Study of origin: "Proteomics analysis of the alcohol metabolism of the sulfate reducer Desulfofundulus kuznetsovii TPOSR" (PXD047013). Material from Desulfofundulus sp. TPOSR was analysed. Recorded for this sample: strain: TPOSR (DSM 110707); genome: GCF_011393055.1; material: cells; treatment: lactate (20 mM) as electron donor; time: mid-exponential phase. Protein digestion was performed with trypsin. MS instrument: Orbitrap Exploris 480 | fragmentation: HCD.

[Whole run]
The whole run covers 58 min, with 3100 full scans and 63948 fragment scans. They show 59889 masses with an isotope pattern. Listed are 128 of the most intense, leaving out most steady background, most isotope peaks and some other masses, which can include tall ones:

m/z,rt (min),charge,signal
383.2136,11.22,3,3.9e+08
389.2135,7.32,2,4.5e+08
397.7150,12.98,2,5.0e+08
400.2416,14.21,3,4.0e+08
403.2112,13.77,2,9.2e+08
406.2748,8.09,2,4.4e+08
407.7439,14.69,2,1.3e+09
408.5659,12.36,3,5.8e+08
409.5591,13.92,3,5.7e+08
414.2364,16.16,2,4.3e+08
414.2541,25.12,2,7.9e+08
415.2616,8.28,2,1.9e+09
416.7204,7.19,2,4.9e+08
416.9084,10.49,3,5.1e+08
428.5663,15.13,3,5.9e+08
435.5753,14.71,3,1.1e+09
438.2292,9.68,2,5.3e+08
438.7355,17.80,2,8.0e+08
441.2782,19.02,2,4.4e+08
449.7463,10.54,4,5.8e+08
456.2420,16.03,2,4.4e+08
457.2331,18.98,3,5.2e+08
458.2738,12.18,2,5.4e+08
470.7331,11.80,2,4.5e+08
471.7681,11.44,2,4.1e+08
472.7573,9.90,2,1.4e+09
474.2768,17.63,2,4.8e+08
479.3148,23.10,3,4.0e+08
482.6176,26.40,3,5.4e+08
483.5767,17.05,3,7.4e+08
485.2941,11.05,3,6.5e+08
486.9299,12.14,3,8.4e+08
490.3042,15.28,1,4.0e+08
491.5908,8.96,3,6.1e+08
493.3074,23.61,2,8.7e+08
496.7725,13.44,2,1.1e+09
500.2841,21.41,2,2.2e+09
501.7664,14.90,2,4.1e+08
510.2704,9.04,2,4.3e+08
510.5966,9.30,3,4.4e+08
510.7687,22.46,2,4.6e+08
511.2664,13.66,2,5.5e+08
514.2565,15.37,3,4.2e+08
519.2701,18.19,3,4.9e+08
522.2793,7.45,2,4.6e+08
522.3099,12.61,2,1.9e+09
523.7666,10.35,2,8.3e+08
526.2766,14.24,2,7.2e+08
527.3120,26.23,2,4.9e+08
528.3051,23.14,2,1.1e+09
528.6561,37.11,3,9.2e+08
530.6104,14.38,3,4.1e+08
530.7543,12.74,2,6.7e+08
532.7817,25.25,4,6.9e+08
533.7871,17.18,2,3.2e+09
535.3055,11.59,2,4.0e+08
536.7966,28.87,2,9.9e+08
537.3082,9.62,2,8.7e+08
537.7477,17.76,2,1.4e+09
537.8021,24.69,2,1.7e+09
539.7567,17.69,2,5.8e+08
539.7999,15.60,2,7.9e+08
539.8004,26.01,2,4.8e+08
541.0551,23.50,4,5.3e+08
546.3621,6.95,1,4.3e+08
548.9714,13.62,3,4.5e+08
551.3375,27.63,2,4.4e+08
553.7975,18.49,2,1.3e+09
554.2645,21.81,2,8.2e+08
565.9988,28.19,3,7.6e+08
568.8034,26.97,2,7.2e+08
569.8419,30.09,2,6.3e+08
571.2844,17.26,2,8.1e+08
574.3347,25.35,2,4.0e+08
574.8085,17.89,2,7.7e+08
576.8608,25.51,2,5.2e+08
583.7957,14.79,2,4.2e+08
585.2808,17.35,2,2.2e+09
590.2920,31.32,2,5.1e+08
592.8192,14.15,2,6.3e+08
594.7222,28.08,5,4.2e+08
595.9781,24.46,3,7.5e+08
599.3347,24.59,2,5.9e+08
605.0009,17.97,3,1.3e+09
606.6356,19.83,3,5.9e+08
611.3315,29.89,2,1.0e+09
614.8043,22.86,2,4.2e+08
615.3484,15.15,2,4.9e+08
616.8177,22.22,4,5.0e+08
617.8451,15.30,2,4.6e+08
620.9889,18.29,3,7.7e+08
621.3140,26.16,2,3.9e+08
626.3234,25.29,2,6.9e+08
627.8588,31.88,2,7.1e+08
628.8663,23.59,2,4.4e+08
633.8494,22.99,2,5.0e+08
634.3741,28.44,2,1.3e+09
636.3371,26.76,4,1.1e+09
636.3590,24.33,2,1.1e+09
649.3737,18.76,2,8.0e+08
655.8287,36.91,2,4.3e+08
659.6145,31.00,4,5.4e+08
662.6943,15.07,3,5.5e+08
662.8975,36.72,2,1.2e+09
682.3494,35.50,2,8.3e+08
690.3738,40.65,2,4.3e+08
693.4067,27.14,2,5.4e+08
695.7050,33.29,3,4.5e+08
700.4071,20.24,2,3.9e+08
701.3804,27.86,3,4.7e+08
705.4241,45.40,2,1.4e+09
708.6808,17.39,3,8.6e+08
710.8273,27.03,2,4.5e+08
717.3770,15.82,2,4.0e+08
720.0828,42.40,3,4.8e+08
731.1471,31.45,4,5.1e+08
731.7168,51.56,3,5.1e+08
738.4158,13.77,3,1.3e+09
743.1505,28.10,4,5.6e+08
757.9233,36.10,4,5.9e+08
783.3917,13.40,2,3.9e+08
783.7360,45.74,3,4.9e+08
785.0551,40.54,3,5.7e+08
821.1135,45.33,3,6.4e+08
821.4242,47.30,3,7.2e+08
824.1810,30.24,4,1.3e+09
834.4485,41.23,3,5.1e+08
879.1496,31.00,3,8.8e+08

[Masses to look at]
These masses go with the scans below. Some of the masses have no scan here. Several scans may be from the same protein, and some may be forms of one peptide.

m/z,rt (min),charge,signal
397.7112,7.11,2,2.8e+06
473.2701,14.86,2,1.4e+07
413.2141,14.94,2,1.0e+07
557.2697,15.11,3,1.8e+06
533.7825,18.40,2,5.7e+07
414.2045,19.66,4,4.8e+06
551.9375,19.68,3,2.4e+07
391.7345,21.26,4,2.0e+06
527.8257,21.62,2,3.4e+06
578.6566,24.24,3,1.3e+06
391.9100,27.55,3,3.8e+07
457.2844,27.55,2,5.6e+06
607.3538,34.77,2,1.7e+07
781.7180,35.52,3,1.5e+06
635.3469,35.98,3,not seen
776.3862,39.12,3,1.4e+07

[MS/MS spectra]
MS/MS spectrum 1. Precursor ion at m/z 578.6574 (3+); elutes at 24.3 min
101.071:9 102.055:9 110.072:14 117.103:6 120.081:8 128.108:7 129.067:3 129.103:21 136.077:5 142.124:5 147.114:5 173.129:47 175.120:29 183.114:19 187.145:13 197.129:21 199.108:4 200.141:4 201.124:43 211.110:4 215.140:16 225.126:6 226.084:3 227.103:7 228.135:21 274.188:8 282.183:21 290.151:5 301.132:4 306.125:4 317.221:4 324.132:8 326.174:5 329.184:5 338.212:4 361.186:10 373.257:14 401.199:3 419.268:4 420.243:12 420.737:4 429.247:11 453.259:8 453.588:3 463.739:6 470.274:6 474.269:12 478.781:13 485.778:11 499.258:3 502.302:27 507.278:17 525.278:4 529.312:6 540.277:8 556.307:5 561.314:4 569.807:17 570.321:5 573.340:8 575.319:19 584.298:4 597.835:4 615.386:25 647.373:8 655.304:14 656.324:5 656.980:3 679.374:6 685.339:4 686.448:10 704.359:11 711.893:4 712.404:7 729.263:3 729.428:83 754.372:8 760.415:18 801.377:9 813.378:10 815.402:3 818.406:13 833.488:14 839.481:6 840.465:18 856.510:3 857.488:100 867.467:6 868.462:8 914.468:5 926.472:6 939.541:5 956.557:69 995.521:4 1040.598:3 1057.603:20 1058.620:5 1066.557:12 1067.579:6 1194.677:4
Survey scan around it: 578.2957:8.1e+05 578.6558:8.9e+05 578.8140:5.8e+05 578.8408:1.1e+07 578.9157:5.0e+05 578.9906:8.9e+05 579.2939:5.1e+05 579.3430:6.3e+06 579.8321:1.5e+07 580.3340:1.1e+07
Peptide call: ITPEVKAQLVDYTTR (confidence 99%)
Identified fragments: 175.120: y1 | 197.129: b2-H2O | 760.415: y13^2 | 507.278: y13^3 | 215.140: b2 | 655.304: y5 | 187.145: a2 | 1066.557: y9 | 102.055: imm. E | 101.071: imm. Q | 540.277: y4 | 754.372: y6 | 647.373: y11^2 | 867.467: y7 | 679.374: b12^2 | 136.077: imm. Y | 597.835: b11^2 | 711.893: y12^2 | 1194.677: b11 | 995.521: y8

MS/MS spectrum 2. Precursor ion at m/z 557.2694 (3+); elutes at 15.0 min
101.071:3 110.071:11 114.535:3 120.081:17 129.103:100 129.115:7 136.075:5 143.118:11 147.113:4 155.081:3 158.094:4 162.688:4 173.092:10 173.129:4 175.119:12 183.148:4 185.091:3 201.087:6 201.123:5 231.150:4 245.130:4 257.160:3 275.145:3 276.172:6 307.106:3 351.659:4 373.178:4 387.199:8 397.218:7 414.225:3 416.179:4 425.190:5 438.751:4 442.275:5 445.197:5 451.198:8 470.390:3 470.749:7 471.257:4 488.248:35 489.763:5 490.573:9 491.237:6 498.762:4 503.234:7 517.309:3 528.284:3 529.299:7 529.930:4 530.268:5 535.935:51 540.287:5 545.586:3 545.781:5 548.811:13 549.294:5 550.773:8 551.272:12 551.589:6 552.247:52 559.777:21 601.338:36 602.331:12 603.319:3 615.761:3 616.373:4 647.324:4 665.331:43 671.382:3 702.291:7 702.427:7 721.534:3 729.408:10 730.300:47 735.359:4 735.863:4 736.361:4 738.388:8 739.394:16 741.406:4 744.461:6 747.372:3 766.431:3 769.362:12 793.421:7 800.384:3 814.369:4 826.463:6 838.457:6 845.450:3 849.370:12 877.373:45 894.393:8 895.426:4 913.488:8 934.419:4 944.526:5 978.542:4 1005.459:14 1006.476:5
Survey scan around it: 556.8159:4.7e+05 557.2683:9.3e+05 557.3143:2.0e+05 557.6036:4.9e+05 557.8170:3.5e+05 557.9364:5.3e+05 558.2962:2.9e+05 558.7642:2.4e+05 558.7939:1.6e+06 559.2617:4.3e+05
Peptide call: AEDREEFKLTM(+15.99)ER (confidence 99%)
Identified fragments: 552.247: y4 | 535.935: prec-CH4SO^3 | 730.300: b6 | 877.373: b7 | 665.331: y5 | 488.248: y4-CH4SO | 559.777: b9^2 | 120.081: imm. F | 1005.459: b8 | 849.370: a7 | 551.272: prec-H2O^3 | 175.119: y1 | 173.092: a2 | 490.573: y11^3 | 451.198: y3 | 387.199: y3-CH4SO | 550.773: b9-H2O^2 | 503.234: b8^2 | 129.115: imm. R | 470.749: y7^2 | 397.218: y6^2 | 793.421: y6 | 551.589: prec-NH3^3 | 201.087: b2 | 647.324: y5-H2O | 736.361: y11^2+2i | 438.751: y7-CH4SO^2 | 735.863: y11^2+i | 735.359: y11^2 | 158.094: y1-NH3

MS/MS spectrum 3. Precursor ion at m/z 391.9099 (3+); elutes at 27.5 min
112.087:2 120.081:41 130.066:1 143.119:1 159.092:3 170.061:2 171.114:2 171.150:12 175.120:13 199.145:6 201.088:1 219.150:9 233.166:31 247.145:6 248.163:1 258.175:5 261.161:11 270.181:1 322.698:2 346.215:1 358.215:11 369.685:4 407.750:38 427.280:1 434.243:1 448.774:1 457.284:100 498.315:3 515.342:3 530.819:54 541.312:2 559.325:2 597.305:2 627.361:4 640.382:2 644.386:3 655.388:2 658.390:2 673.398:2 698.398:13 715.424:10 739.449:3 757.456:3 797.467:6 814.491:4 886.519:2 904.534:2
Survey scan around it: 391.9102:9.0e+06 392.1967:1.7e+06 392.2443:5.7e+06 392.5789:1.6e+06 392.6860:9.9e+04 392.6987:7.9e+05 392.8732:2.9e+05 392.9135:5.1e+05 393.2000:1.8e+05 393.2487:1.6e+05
Peptide call: LFVVAEALRR (confidence 99%)
Identified fragments: 457.284: y8^2 | 530.819: y9^2 | 120.081: imm. F | 407.750: y7^2 | 233.166: a2 | 698.398: y6-NH3 | 175.120: y1 | 171.150: internal-VV-CO | 261.161: b2 | 358.215: y6^2 | 715.424: y6 | 219.150: internal-FV-CO | 797.467: y7-NH3 | 199.145: internal-VV | 247.145: internal-FV | 258.175: y4^2 | 814.491: y7 | 627.361: y5-NH3 | 515.342: y4 | 498.315: y4-NH3 | 644.386: y5 | 112.087: imm. R-NH3 | 322.698: y5^2 | 171.114: internal-VA | 143.119: internal-VA-CO | 270.181: internal-VVA | 201.088: internal-AE | 427.280: y3-NH3 | 346.215: internal-FVV | 448.774: y8-NH3^2

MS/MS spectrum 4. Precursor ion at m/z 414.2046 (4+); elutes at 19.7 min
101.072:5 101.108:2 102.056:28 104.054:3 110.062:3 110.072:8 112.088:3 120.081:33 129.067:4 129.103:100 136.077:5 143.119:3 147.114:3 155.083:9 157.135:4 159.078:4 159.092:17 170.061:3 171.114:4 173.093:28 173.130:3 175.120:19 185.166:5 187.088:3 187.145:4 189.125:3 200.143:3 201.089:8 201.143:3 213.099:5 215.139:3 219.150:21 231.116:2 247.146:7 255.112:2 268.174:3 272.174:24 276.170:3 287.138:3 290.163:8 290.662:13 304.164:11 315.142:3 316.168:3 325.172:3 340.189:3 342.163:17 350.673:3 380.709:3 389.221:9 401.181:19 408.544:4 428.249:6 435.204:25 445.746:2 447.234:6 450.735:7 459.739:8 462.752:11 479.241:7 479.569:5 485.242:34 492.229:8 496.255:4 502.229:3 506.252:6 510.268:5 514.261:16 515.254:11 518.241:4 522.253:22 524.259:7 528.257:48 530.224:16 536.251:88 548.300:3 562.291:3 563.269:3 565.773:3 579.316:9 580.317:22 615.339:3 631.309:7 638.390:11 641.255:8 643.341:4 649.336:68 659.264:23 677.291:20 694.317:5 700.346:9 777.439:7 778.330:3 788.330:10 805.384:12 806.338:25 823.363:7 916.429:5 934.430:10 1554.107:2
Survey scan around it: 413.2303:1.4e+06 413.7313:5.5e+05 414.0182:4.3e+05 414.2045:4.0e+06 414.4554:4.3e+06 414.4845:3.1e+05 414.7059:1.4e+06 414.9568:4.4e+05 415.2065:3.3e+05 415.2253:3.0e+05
Relative to scan 2, this peptide measures about 16.00 Da lighter. Recurring here: scan 2's b2 and y1. Moved by the same mass, divided by the ion's charge: that scan's y3 to 435.204, y4 to 536.251, y5 to 649.336, y6 to 777.439, y6^2 to 389.221.
Peptide call: AEDREEFKLTMER (confidence 99%)
Identified fragments: 536.251: y4 | 649.336: y5 | 528.257: y12^3 | 485.242: y11^3 | 120.081: imm. F | 102.056: imm. E | 173.093: a2 | 435.204: y3 | 175.120: y1 | 401.181: internal-EDR | 530.224: internal-EDRE | 304.164: y2 | 462.752: y7^2 | 389.221: y6^2 | 201.089: b2 | 777.439: y6 | 518.241: y4-H2O | 104.054: imm. M | 316.168: y5-H2O^2 | 287.138: y2-NH3 | 380.709: y6-NH3^2 | 112.088: imm. R-NH3 | 325.172: y5^2 | 101.108: imm. K

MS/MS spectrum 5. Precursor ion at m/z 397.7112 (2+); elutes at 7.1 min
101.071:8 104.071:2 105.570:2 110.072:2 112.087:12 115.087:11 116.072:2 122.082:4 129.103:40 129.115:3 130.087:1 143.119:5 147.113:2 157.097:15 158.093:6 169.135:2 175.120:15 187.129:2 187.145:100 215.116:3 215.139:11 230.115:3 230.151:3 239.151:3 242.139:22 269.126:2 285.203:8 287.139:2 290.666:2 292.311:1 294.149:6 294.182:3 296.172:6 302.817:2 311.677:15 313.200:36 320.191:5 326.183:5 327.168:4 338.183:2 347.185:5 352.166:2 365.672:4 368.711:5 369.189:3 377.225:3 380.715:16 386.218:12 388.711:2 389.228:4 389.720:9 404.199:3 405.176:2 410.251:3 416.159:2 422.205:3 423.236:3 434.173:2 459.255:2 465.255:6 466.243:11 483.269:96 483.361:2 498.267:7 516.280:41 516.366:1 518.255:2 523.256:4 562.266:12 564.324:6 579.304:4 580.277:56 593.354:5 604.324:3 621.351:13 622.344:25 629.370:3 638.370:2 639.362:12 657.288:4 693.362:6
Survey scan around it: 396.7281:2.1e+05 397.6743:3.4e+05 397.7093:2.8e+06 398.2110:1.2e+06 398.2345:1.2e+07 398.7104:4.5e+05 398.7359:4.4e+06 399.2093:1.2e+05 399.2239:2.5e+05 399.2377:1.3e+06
Peptide call: TLGTQM(+15.99)K (confidence 99%)
Identified fragments: 187.145: a2 | 580.277: y5 | 516.280: y5-CH4SO | 129.103: y1-H2O | 562.266: y5-H2O | 215.139: b2 | 101.071: imm. Q | 294.149: y2 | 693.362: y6 | 347.185: y6^2 | 523.256: y4 | 422.205: y3 | 230.151: y2-CH4SO | 404.199: y3-H2O | 147.113: y1 | 434.173: internal-GTQM(+15.99) | 338.183: y6-H2O^2 | 459.255: y4-CH4SO | 130.087: y1-NH3

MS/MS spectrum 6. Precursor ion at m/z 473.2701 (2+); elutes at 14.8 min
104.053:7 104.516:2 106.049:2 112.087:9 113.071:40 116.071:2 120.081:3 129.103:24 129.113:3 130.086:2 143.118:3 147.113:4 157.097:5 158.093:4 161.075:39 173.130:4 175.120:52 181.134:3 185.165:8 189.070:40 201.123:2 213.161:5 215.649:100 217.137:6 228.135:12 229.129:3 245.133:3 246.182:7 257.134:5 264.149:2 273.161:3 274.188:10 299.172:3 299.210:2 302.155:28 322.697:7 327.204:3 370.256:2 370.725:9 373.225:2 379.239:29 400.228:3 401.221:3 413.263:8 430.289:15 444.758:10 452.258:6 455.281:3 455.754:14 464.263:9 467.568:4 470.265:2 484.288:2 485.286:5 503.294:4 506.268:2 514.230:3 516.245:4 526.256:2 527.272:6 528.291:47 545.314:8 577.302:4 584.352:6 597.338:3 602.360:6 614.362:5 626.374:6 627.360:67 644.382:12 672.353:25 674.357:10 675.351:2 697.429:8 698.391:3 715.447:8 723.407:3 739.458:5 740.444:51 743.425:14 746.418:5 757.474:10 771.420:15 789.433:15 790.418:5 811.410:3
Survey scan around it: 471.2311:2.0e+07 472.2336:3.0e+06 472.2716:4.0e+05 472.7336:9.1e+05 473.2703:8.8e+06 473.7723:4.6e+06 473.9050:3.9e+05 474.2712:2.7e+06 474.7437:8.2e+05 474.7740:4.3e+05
Peptide call: GMLVDRVR (confidence 99%)
Identified fragments: 627.360: y5-NH3 | 175.120: y1 | 740.444: y6-NH3 | 528.291: y4-NH3 | 189.070: b2 | 161.075: a2 | 379.239: y6^2 | 302.155: b3 | 672.353: b6 | 430.289: y3 | 771.420: b7 | 743.425: a7 | 644.382: y5 | 444.758: y7^2 | 757.474: y6 | 274.188: y2 | 464.263: prec-H2O^2 | 112.087: imm. R-NH3 | 370.725: y6-NH3^2 | 545.314: y4 | 413.263: y3-NH3 | 185.165: internal-LV-CO | 322.697: y5^2 | 104.053: imm. M | 626.374: y5-H2O | 217.137: internal-ML-CO | 213.161: internal-LV | 739.458: y6-H2O | 516.245: b5 | 158.093: y1-NH3 | 401.221: b4 | 273.161: y4^2 | 129.113: imm. R | 245.133: internal-ML | 373.225: a4 | 484.288: internal-LVDR

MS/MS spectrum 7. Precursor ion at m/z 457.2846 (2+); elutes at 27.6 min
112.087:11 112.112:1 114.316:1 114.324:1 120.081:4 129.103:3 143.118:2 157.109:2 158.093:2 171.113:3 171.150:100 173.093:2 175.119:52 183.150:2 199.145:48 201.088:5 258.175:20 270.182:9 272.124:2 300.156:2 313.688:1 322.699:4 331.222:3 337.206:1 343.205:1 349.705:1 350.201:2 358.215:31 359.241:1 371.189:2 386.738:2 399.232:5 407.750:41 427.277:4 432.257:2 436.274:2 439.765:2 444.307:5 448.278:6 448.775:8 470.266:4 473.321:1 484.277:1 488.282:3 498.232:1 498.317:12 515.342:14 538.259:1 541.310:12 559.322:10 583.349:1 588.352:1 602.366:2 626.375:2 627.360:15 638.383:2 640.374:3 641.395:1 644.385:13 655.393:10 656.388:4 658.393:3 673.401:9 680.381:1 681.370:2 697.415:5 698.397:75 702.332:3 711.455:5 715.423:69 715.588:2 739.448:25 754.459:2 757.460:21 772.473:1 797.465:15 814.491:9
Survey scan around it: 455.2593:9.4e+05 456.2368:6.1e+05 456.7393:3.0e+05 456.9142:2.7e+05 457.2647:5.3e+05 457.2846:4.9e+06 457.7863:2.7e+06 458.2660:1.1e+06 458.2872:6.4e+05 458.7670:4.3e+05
Compared with scan 3, the neutral mass is about 260.15 Da lighter. The two peak together, so the shorter may have broken off the longer in the ion source. The peaks in common include scan 3's y4, y4^2, y5, y5^2, y6, y6^2, y7 and y7^2.
Peptide call: VVAEALRR (confidence 99%)
Identified fragments: 171.150: a2 | 698.397: y6-NH3 | 715.423: y6 | 175.119: y1 | 199.145: b2 | 407.750: y7^2 | 358.215: y6^2 | 739.448: b7 | 258.175: y4^2 | 797.465: y7-NH3 | 627.360: y5-NH3 | 515.342: y4 | 644.385: y5 | 498.317: y4-NH3 | 112.087: imm. R-NH3 | 270.182: b3 | 814.491: y7 | 448.775: prec-NH3^2 | 448.278: prec-H2O^2 | 697.415: y6-H2O | 201.088: internal-AE | 711.455: a7 | 444.307: y3 | 322.699: y5^2 | 427.277: y3-NH3 | 470.266: b5 | 171.113: internal-VA | 331.222: y2 | 272.124: internal-AEA | 157.109: y1-H2O | 626.375: y5-H2O | 173.093: internal-AE-CO | 158.093: y1-NH3 | 143.118: internal-VA-CO | 300.156: internal-VAE | 349.705: y6-NH3^2 | 583.349: b6 | 313.688: y5-H2O^2

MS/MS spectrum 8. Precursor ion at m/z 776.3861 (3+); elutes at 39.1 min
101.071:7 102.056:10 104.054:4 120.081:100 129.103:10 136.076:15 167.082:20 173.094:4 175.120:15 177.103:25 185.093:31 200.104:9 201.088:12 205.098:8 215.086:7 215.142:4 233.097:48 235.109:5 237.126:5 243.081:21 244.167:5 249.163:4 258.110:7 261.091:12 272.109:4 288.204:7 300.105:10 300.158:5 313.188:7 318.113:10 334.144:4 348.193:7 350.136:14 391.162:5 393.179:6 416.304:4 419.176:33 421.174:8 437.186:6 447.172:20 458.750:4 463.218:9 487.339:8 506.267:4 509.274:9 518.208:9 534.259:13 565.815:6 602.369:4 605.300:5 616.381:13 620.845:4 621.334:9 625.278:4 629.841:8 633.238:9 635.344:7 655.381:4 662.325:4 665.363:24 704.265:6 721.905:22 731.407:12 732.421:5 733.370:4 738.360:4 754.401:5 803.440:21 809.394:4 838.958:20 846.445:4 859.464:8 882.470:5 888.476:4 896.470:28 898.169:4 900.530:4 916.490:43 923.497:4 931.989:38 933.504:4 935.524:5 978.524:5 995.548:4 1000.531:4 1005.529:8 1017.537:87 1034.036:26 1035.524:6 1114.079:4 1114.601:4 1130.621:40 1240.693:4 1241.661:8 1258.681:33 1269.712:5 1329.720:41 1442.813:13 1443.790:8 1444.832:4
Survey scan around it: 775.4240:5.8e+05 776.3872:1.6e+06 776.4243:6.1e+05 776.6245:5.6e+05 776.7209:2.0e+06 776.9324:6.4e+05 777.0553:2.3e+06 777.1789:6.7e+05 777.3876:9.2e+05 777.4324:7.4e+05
Peptide call: EMGFADAYLAQITGQDEAKIR (confidence 99%)
Identified fragments: 120.081: imm. F | 1017.537: y9 | 233.097: a2 | 916.490: y8 | 1329.720: y12 | 1130.621: y10 | 931.989: y17^2 | 1258.681: y11 | 896.470: y16^2 | 1034.036: y19^2 | 177.103: internal-GF-CO | 665.363: y12^2 | 721.905: y13^2 | 243.081: b2-H2O | 803.440: y14^2 | 447.172: b4-H2O | 838.958: y15^2 | 175.120: y1 | 136.076: imm. Y | 350.136: internal-DAY | 1442.813: y13 | 616.381: y5 | 261.091: b2 | 731.407: y6 | 201.088: internal-EA | 300.105: b3-H2O | 102.056: a1 | 318.113: b3 | 633.238: b6-H2O | 509.274: y9^2 | 518.208: b5-H2O | 621.334: y11-NH3^2 | 200.104: internal-AQ | 463.218: internal-DAYL | 1241.661: y11-NH3 | 629.841: y11^2 | 487.339: y4 | 205.098: internal-GF | 859.464: y7 | 1005.529: y18^2 | 421.174: internal-ADAY | 101.071: imm. Q | 258.110: internal-ADA | 348.193: internal-AYL | 288.204: y2 | 313.188: internal-LAQ | 565.815: y10^2 | 391.162: internal-GFAD | 235.109: internal-AY | 733.370: y20^3 | 620.845: y11-H2O^2 | 104.054: imm. M | 173.094: internal-EA-CO | 334.144: internal-FAD | 215.142: internal-IT | 416.304: y3 | 458.750: y8^2

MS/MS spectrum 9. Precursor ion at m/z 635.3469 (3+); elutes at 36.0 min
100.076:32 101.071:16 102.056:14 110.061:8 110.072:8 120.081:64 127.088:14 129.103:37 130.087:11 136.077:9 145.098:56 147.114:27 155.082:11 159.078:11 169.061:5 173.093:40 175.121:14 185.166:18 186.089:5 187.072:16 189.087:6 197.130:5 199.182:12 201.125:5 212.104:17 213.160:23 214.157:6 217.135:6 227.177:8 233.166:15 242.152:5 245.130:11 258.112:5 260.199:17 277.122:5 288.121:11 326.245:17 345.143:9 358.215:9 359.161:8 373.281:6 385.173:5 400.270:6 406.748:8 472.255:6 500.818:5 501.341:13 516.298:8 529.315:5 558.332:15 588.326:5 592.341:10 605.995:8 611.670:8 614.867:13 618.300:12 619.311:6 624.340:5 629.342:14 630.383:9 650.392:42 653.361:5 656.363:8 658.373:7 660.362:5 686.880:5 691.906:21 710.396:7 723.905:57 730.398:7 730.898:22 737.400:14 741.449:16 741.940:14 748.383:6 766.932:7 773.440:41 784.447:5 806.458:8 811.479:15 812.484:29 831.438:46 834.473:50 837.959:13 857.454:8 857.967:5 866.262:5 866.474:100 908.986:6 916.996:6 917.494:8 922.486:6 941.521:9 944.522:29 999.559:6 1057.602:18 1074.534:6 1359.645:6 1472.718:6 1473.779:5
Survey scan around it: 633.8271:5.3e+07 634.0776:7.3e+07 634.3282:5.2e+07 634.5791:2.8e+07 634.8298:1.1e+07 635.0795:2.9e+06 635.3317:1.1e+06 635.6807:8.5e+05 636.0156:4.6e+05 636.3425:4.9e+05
Peptide call: ATGEVM(+15.99)AIDRTLEGALLK (confidence 99%)
Identified fragments: 866.474: y16^2 | 723.905: y13^2 | 145.098: a2 | 834.473: y16-CH4SO^2 | 650.392: y12^2 | 773.440: y14^2 | 173.093: b2 | 129.103: y1-H2O | 147.114: y1 | 691.906: y13-CH4SO^2 | 260.199: y2 | 212.104: b3-H2O | 558.332: y10^2 | 102.056: imm. E | 629.342: prec-H2O^3 | 614.867: y11^2 | 837.959: y15^2 | 501.341: y5 | 130.087: y1-NH3 | 155.082: b2-H2O | 288.121: internal-TGE | 630.383: y6 | 611.670: y17^3 | 857.454: y16-H2O^2 | 359.161: b4 | 917.494: y17^2+i | 916.996: y17^2 | 373.281: y3 | 857.967: y16-NH3^2 | 258.112: internal-EGA | 500.818: y9^2 | 242.152: internal-GAL

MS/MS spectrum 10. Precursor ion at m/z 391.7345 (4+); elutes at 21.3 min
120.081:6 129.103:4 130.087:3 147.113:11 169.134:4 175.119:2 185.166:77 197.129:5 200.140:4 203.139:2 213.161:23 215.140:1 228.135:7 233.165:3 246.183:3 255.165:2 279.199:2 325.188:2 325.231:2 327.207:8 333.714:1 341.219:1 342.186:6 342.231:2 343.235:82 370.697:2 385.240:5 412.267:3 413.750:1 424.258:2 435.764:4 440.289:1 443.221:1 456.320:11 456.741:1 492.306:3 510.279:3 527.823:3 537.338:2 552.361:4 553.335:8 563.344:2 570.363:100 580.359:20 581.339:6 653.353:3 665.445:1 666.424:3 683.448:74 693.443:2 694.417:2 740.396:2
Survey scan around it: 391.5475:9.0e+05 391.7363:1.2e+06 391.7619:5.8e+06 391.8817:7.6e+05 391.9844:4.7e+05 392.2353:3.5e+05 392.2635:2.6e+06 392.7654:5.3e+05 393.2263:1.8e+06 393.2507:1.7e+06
Peptide call: no reliable match

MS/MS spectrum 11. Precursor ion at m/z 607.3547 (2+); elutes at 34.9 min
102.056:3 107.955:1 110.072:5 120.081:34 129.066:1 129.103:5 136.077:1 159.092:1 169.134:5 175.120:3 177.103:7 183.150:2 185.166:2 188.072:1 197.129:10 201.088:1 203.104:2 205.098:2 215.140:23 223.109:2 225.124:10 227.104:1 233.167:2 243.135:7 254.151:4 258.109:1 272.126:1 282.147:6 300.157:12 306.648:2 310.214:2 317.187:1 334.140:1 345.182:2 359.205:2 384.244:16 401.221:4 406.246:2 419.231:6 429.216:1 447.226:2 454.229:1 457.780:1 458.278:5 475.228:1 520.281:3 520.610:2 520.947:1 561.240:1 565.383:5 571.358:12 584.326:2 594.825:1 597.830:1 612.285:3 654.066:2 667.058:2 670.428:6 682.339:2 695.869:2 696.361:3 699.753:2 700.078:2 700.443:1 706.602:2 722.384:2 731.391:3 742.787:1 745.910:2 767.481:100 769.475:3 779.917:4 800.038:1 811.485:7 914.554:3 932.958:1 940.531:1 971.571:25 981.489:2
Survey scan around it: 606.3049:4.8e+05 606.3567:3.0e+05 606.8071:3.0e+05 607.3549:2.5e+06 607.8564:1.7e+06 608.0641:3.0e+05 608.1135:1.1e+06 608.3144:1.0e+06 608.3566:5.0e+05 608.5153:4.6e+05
Peptide call: EIGFPVLVRPS (confidence 99%)
Identified fragments: 767.481: y7 | 120.081: imm. F | 971.571: y9 | 215.140: a2 | 384.244: y7^2 | 571.358: y5 | 300.157: b3 | 197.129: internal-PV | 225.124: b2-H2O | 177.103: internal-GF-CO | 243.135: b2 | 419.231: a4 | 282.147: b3-H2O | 670.428: y6 | 169.134: internal-PV-CO | 458.278: y4 | 565.383: internal-PVLVR | 401.221: internal-GFPV | 914.554: y8 | 102.056: a1 | 359.205: y3 | 310.214: internal-PVL | 447.226: b4 | 205.098: internal-GF | 203.104: y2 | 457.780: y8^2 | 429.216: b4-H2O

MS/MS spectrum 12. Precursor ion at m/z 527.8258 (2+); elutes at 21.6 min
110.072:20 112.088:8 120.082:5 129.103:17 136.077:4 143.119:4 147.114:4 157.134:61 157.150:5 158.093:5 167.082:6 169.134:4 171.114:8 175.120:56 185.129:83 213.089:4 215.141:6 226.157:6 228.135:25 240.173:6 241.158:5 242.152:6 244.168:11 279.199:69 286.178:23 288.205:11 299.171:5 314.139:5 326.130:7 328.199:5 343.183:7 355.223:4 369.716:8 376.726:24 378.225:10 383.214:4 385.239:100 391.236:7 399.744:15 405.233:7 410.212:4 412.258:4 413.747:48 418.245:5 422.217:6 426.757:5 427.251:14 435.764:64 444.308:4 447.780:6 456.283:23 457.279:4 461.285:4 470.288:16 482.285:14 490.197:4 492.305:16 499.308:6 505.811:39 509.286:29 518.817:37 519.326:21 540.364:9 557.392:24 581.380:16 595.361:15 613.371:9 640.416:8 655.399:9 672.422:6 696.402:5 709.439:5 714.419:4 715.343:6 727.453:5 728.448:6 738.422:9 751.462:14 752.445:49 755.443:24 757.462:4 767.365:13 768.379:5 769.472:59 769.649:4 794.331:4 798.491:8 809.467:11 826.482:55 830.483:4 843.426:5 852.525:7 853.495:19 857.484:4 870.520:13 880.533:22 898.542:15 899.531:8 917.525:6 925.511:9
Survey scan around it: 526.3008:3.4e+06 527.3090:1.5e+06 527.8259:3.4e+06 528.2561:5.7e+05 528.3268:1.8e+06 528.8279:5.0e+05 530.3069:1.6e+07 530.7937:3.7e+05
Peptide call: ALTPDLLRR (confidence 99%)
Identified fragments: 385.239: y6^2 | 185.129: b2 | 279.199: y4^2 | 435.764: y7^2 | 157.134: a2 | 769.472: y6 | 175.120: y1 | 752.445: y6-NH3 | 518.817: prec-H2O^2 | 557.392: y4 | 376.726: y6-NH3^2 | 286.178: b3 | 880.533: b8 | 853.495: y7-NH3 | 492.305: y8^2 | 595.361: internal-PDLLR | 427.251: y7-NH3^2 | 751.462: y6-H2O | 870.520: y7 | 540.364: y4-NH3 | 112.088: imm. R-NH3 | 215.141: internal-LT | 672.422: y5 | 314.139: internal-TPD | 426.757: y7-H2O^2 | 158.093: y1-NH3 | 328.199: y5-NH3^2 | 213.089: internal-PD | 444.308: y3

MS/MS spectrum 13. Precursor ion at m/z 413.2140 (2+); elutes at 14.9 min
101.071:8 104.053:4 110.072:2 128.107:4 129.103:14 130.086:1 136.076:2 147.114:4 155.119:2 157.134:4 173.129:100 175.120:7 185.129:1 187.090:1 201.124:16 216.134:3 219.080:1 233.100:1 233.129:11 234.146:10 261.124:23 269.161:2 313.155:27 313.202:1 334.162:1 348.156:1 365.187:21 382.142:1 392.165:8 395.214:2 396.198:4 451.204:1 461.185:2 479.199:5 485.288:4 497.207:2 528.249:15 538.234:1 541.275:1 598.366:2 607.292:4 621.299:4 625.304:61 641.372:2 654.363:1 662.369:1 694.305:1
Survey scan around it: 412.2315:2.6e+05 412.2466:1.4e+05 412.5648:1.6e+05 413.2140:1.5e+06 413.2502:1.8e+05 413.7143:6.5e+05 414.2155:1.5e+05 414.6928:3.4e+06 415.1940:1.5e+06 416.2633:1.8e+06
Peptide call: TVPYMSK (confidence 99%)
Identified fragments: 173.129: a2 | 625.304: y5 | 313.155: y5^2 | 261.124: internal-PY | 365.187: y3 | 201.124: b2 | 528.249: y4 | 129.103: y1-H2O | 233.129: internal-PY-CO | 234.146: y2 | 392.165: internal-PYM | 479.199: internal-PYMS | 147.114: y1 | 607.292: y5-H2O | 104.053: imm. M | 216.134: y2-H2O | 136.076: imm. Y | 130.086: y1-NH3 | 219.080: internal-MS | 348.156: y3-NH3 | 382.142: internal-YMS

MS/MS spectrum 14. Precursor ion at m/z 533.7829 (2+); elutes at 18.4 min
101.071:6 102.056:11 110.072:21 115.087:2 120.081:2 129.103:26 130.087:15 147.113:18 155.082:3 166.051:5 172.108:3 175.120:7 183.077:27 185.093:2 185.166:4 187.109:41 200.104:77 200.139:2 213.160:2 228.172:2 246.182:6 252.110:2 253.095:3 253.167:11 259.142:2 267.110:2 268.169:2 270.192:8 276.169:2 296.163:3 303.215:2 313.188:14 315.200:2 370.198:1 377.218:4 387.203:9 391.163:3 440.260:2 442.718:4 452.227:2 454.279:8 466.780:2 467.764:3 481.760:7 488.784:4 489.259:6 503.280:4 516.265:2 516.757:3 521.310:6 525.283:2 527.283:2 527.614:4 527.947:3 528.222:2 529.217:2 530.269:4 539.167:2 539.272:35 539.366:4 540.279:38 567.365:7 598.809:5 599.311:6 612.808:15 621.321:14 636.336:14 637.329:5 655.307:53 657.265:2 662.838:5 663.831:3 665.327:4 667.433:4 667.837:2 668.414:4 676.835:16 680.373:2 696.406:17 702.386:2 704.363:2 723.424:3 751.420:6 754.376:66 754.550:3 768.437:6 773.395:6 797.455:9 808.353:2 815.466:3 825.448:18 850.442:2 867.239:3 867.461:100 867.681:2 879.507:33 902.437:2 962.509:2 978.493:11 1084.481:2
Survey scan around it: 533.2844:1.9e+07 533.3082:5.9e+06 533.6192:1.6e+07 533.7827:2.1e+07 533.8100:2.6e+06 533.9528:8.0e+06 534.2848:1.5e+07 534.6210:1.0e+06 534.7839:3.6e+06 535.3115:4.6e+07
Relative to scan 1, the neutral mass is about 667.40 Da lighter. Shared peaks include that scan's y1, y4, y5, y6 and y7. Shifted by that mass: that scan's b11 to 527.283 (b5 here).
Peptide call: AQLVDYTTR (confidence 99%)
Identified fragments: 867.461: y7 | 200.104: b2 | 754.376: y6 | 655.307: y5 | 540.279: y4 | 183.077: b2-NH3 | 313.188: b3 | 978.493: y8-NH3 | 175.120: y1 | 489.259: y8-H2O^2 | 101.071: imm. Q | 377.218: y3 | 185.166: internal-LV-CO | 172.108: a2 | 296.163: b3-NH3 | 259.142: y2-NH3 | 276.169: y2 | 850.442: y7-NH3 | 527.283: b5 | 213.160: internal-LV
Likely co-fragmented peptide: LRPSIEEHDFQVK, 3+, precursor 533.28. Ions: 147.113: y1 | 246.182: y2 | 270.192: b2 | 454.279: b4 | 521.310: y4 | 567.365: b5 | 636.336: y5 | 696.406: b6 | 773.395: y6 | 825.448: b7 | 902.437: y7 | 962.509: b8

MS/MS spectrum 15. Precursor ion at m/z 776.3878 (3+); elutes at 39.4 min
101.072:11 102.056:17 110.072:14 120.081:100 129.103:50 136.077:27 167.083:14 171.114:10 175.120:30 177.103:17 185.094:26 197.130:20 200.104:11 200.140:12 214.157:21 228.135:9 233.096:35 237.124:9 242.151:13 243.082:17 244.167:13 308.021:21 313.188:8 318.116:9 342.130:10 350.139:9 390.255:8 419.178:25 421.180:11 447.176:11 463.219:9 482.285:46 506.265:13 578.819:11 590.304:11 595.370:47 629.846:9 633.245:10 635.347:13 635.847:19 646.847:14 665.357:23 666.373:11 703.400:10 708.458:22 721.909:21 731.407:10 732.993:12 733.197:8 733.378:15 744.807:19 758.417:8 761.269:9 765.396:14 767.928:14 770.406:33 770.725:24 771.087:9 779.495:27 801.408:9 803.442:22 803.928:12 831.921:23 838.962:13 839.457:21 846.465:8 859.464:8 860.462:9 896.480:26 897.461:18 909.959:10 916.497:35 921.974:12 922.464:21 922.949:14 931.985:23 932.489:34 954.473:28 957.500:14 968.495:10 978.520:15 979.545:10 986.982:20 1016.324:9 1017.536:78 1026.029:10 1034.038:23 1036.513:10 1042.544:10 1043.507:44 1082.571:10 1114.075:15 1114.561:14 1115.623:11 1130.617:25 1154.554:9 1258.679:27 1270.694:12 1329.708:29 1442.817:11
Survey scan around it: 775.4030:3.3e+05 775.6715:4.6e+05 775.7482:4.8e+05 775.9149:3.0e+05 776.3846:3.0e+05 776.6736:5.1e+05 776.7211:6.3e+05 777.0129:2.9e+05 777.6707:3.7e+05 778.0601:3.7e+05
The same precursor as scan 8 and at about the same time. Recurring here: scan 8's y12^2, y13, y13^2, y14^2, y15^2, y16^2, y17^2 and y19^2.
Peptide call: EMGFADAYLAQITGQDEAKIR (confidence 99%)
Identified fragments: 120.081: imm. F | 1017.536: y9 | 916.497: y8 | 233.096: a2 | 932.489: y17^2+i | 175.120: y1 | 1329.708: y12 | 1258.679: y11 | 136.077: imm. Y | 896.480: y16^2 | 1130.617: y10 | 665.357: y12^2 | 931.985: y17^2 | 1034.038: y19^2 | 803.442: y14^2 | 721.909: y13^2 | 839.457: y15^2+i | 243.082: b2-H2O | 102.056: a1 | 838.962: y15^2 | 244.167: y4^2 | 200.140: y3-NH3^2 | 1442.817: y13 | 447.176: b4-H2O | 101.072: imm. Q | 731.407: y6 | 633.245: b6-H2O | 318.116: b3 | 350.139: internal-DAY | 463.219: internal-DAYL | 860.462: y7+i | 629.846: y11^2 | 859.464: y7 | 313.188: internal-LAQ

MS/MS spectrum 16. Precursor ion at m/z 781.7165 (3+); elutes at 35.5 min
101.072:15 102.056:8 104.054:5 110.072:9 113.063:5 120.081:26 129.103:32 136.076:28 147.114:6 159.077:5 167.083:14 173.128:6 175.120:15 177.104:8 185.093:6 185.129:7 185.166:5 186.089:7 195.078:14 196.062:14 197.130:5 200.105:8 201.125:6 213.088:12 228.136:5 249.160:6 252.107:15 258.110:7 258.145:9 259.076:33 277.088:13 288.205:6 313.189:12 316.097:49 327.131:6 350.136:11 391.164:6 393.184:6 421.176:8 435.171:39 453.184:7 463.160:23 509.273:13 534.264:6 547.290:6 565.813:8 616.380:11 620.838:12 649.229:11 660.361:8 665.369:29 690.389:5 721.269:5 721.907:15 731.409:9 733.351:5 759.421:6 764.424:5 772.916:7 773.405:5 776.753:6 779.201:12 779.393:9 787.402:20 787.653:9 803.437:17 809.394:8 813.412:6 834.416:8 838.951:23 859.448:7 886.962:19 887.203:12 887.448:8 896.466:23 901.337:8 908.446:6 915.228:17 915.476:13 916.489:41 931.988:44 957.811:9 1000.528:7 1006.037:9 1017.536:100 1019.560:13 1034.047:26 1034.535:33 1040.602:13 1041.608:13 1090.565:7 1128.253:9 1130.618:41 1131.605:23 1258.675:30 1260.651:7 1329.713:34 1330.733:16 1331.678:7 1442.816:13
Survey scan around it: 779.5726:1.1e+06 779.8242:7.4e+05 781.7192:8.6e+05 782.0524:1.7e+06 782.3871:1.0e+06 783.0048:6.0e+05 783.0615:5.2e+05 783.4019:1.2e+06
Against scan 15, the neutral mass is about 15.99 Da heavier. Recurring here: that scan's y12^2, y13, y13^2, y14^2, y15^2, y16^2, y17^2 and y19^2.
Peptide call: EM(+15.99)GFADAYLAQITGQDEAKIR (confidence 99%)
Identified fragments: 1017.536: y9 | 316.097: b3-H2O | 931.988: y17^2 | 1130.618: y10 | 916.489: y8 | 1329.713: y12 | 259.076: b2-H2O | 1258.675: y11 | 665.369: y12^2 | 136.076: imm. Y | 1034.047: y19^2 | 120.081: imm. F | 463.160: b4-H2O | 896.466: y16^2 | 838.951: y15^2 | 803.437: y14^2 | 721.907: y13^2 | 175.120: y1 | 101.072: imm. Q | 509.273: y9^2 | 277.088: b2 | 1442.816: y13 | 620.838: y11-H2O^2 | 313.189: internal-LAQ | 213.088: b2-CH4SO | 649.229: b6-H2O | 616.380: y5 | 350.136: internal-DAY | 731.409: y6 | 102.056: a1 | 901.337: b8 | 200.105: internal-AQ | 421.176: internal-ADAY | 887.448: y16-H2O^2 | 565.813: y10^2 | 186.089: internal-GQ | 258.110: internal-ADA | 859.448: y7 | 185.129: internal-LA | 391.164: internal-GFAD | 288.205: y2 | 104.054: imm. M | 159.077: internal-TG

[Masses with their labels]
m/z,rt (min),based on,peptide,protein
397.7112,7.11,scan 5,TLGTQM(+15.99)K,carB
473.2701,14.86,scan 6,GMLVDRVR,carB
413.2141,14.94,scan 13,TVPYMSK,carB
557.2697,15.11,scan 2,AEDREEFKLTM(+15.99)ER,carB
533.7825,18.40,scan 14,AQLVDYTTR,carB
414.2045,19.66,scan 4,AEDREEFKLTMER,carB
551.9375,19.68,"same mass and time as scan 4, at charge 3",AEDREEFKLTMER,carB
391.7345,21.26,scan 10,unknown,-
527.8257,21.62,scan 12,ALTPDLLRR,carB
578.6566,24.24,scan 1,ITPEVKAQLVDYTTR,carB
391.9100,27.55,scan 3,LFVVAEALRR,carB
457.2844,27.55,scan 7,VVAEALRR,carB
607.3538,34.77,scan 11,EIGFPVLVRPS,carB
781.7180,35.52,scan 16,EM(+15.99)GFADAYLAQITGQDEAKIR,carB
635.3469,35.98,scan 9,ATGEVM(+15.99)AIDRTLEGALLK,carB
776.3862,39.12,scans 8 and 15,EMGFADAYLAQITGQDEAKIR,carB

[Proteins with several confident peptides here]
- Scans 1, 2, 3, 4, 5, 6, 7, 8, 9, 11, 12, 13, 14, 15 and 16: 12 peptides of Carbamoyl phosphate synthase large chain (carB, A0A1M6BTE4, Desulfofundulus thermosubterraneus). These scans cover residues 124-136, 369-393, 430-447, 477-485, 488-508, 700-710, 793-807 and 841-847 of its 1071 residues.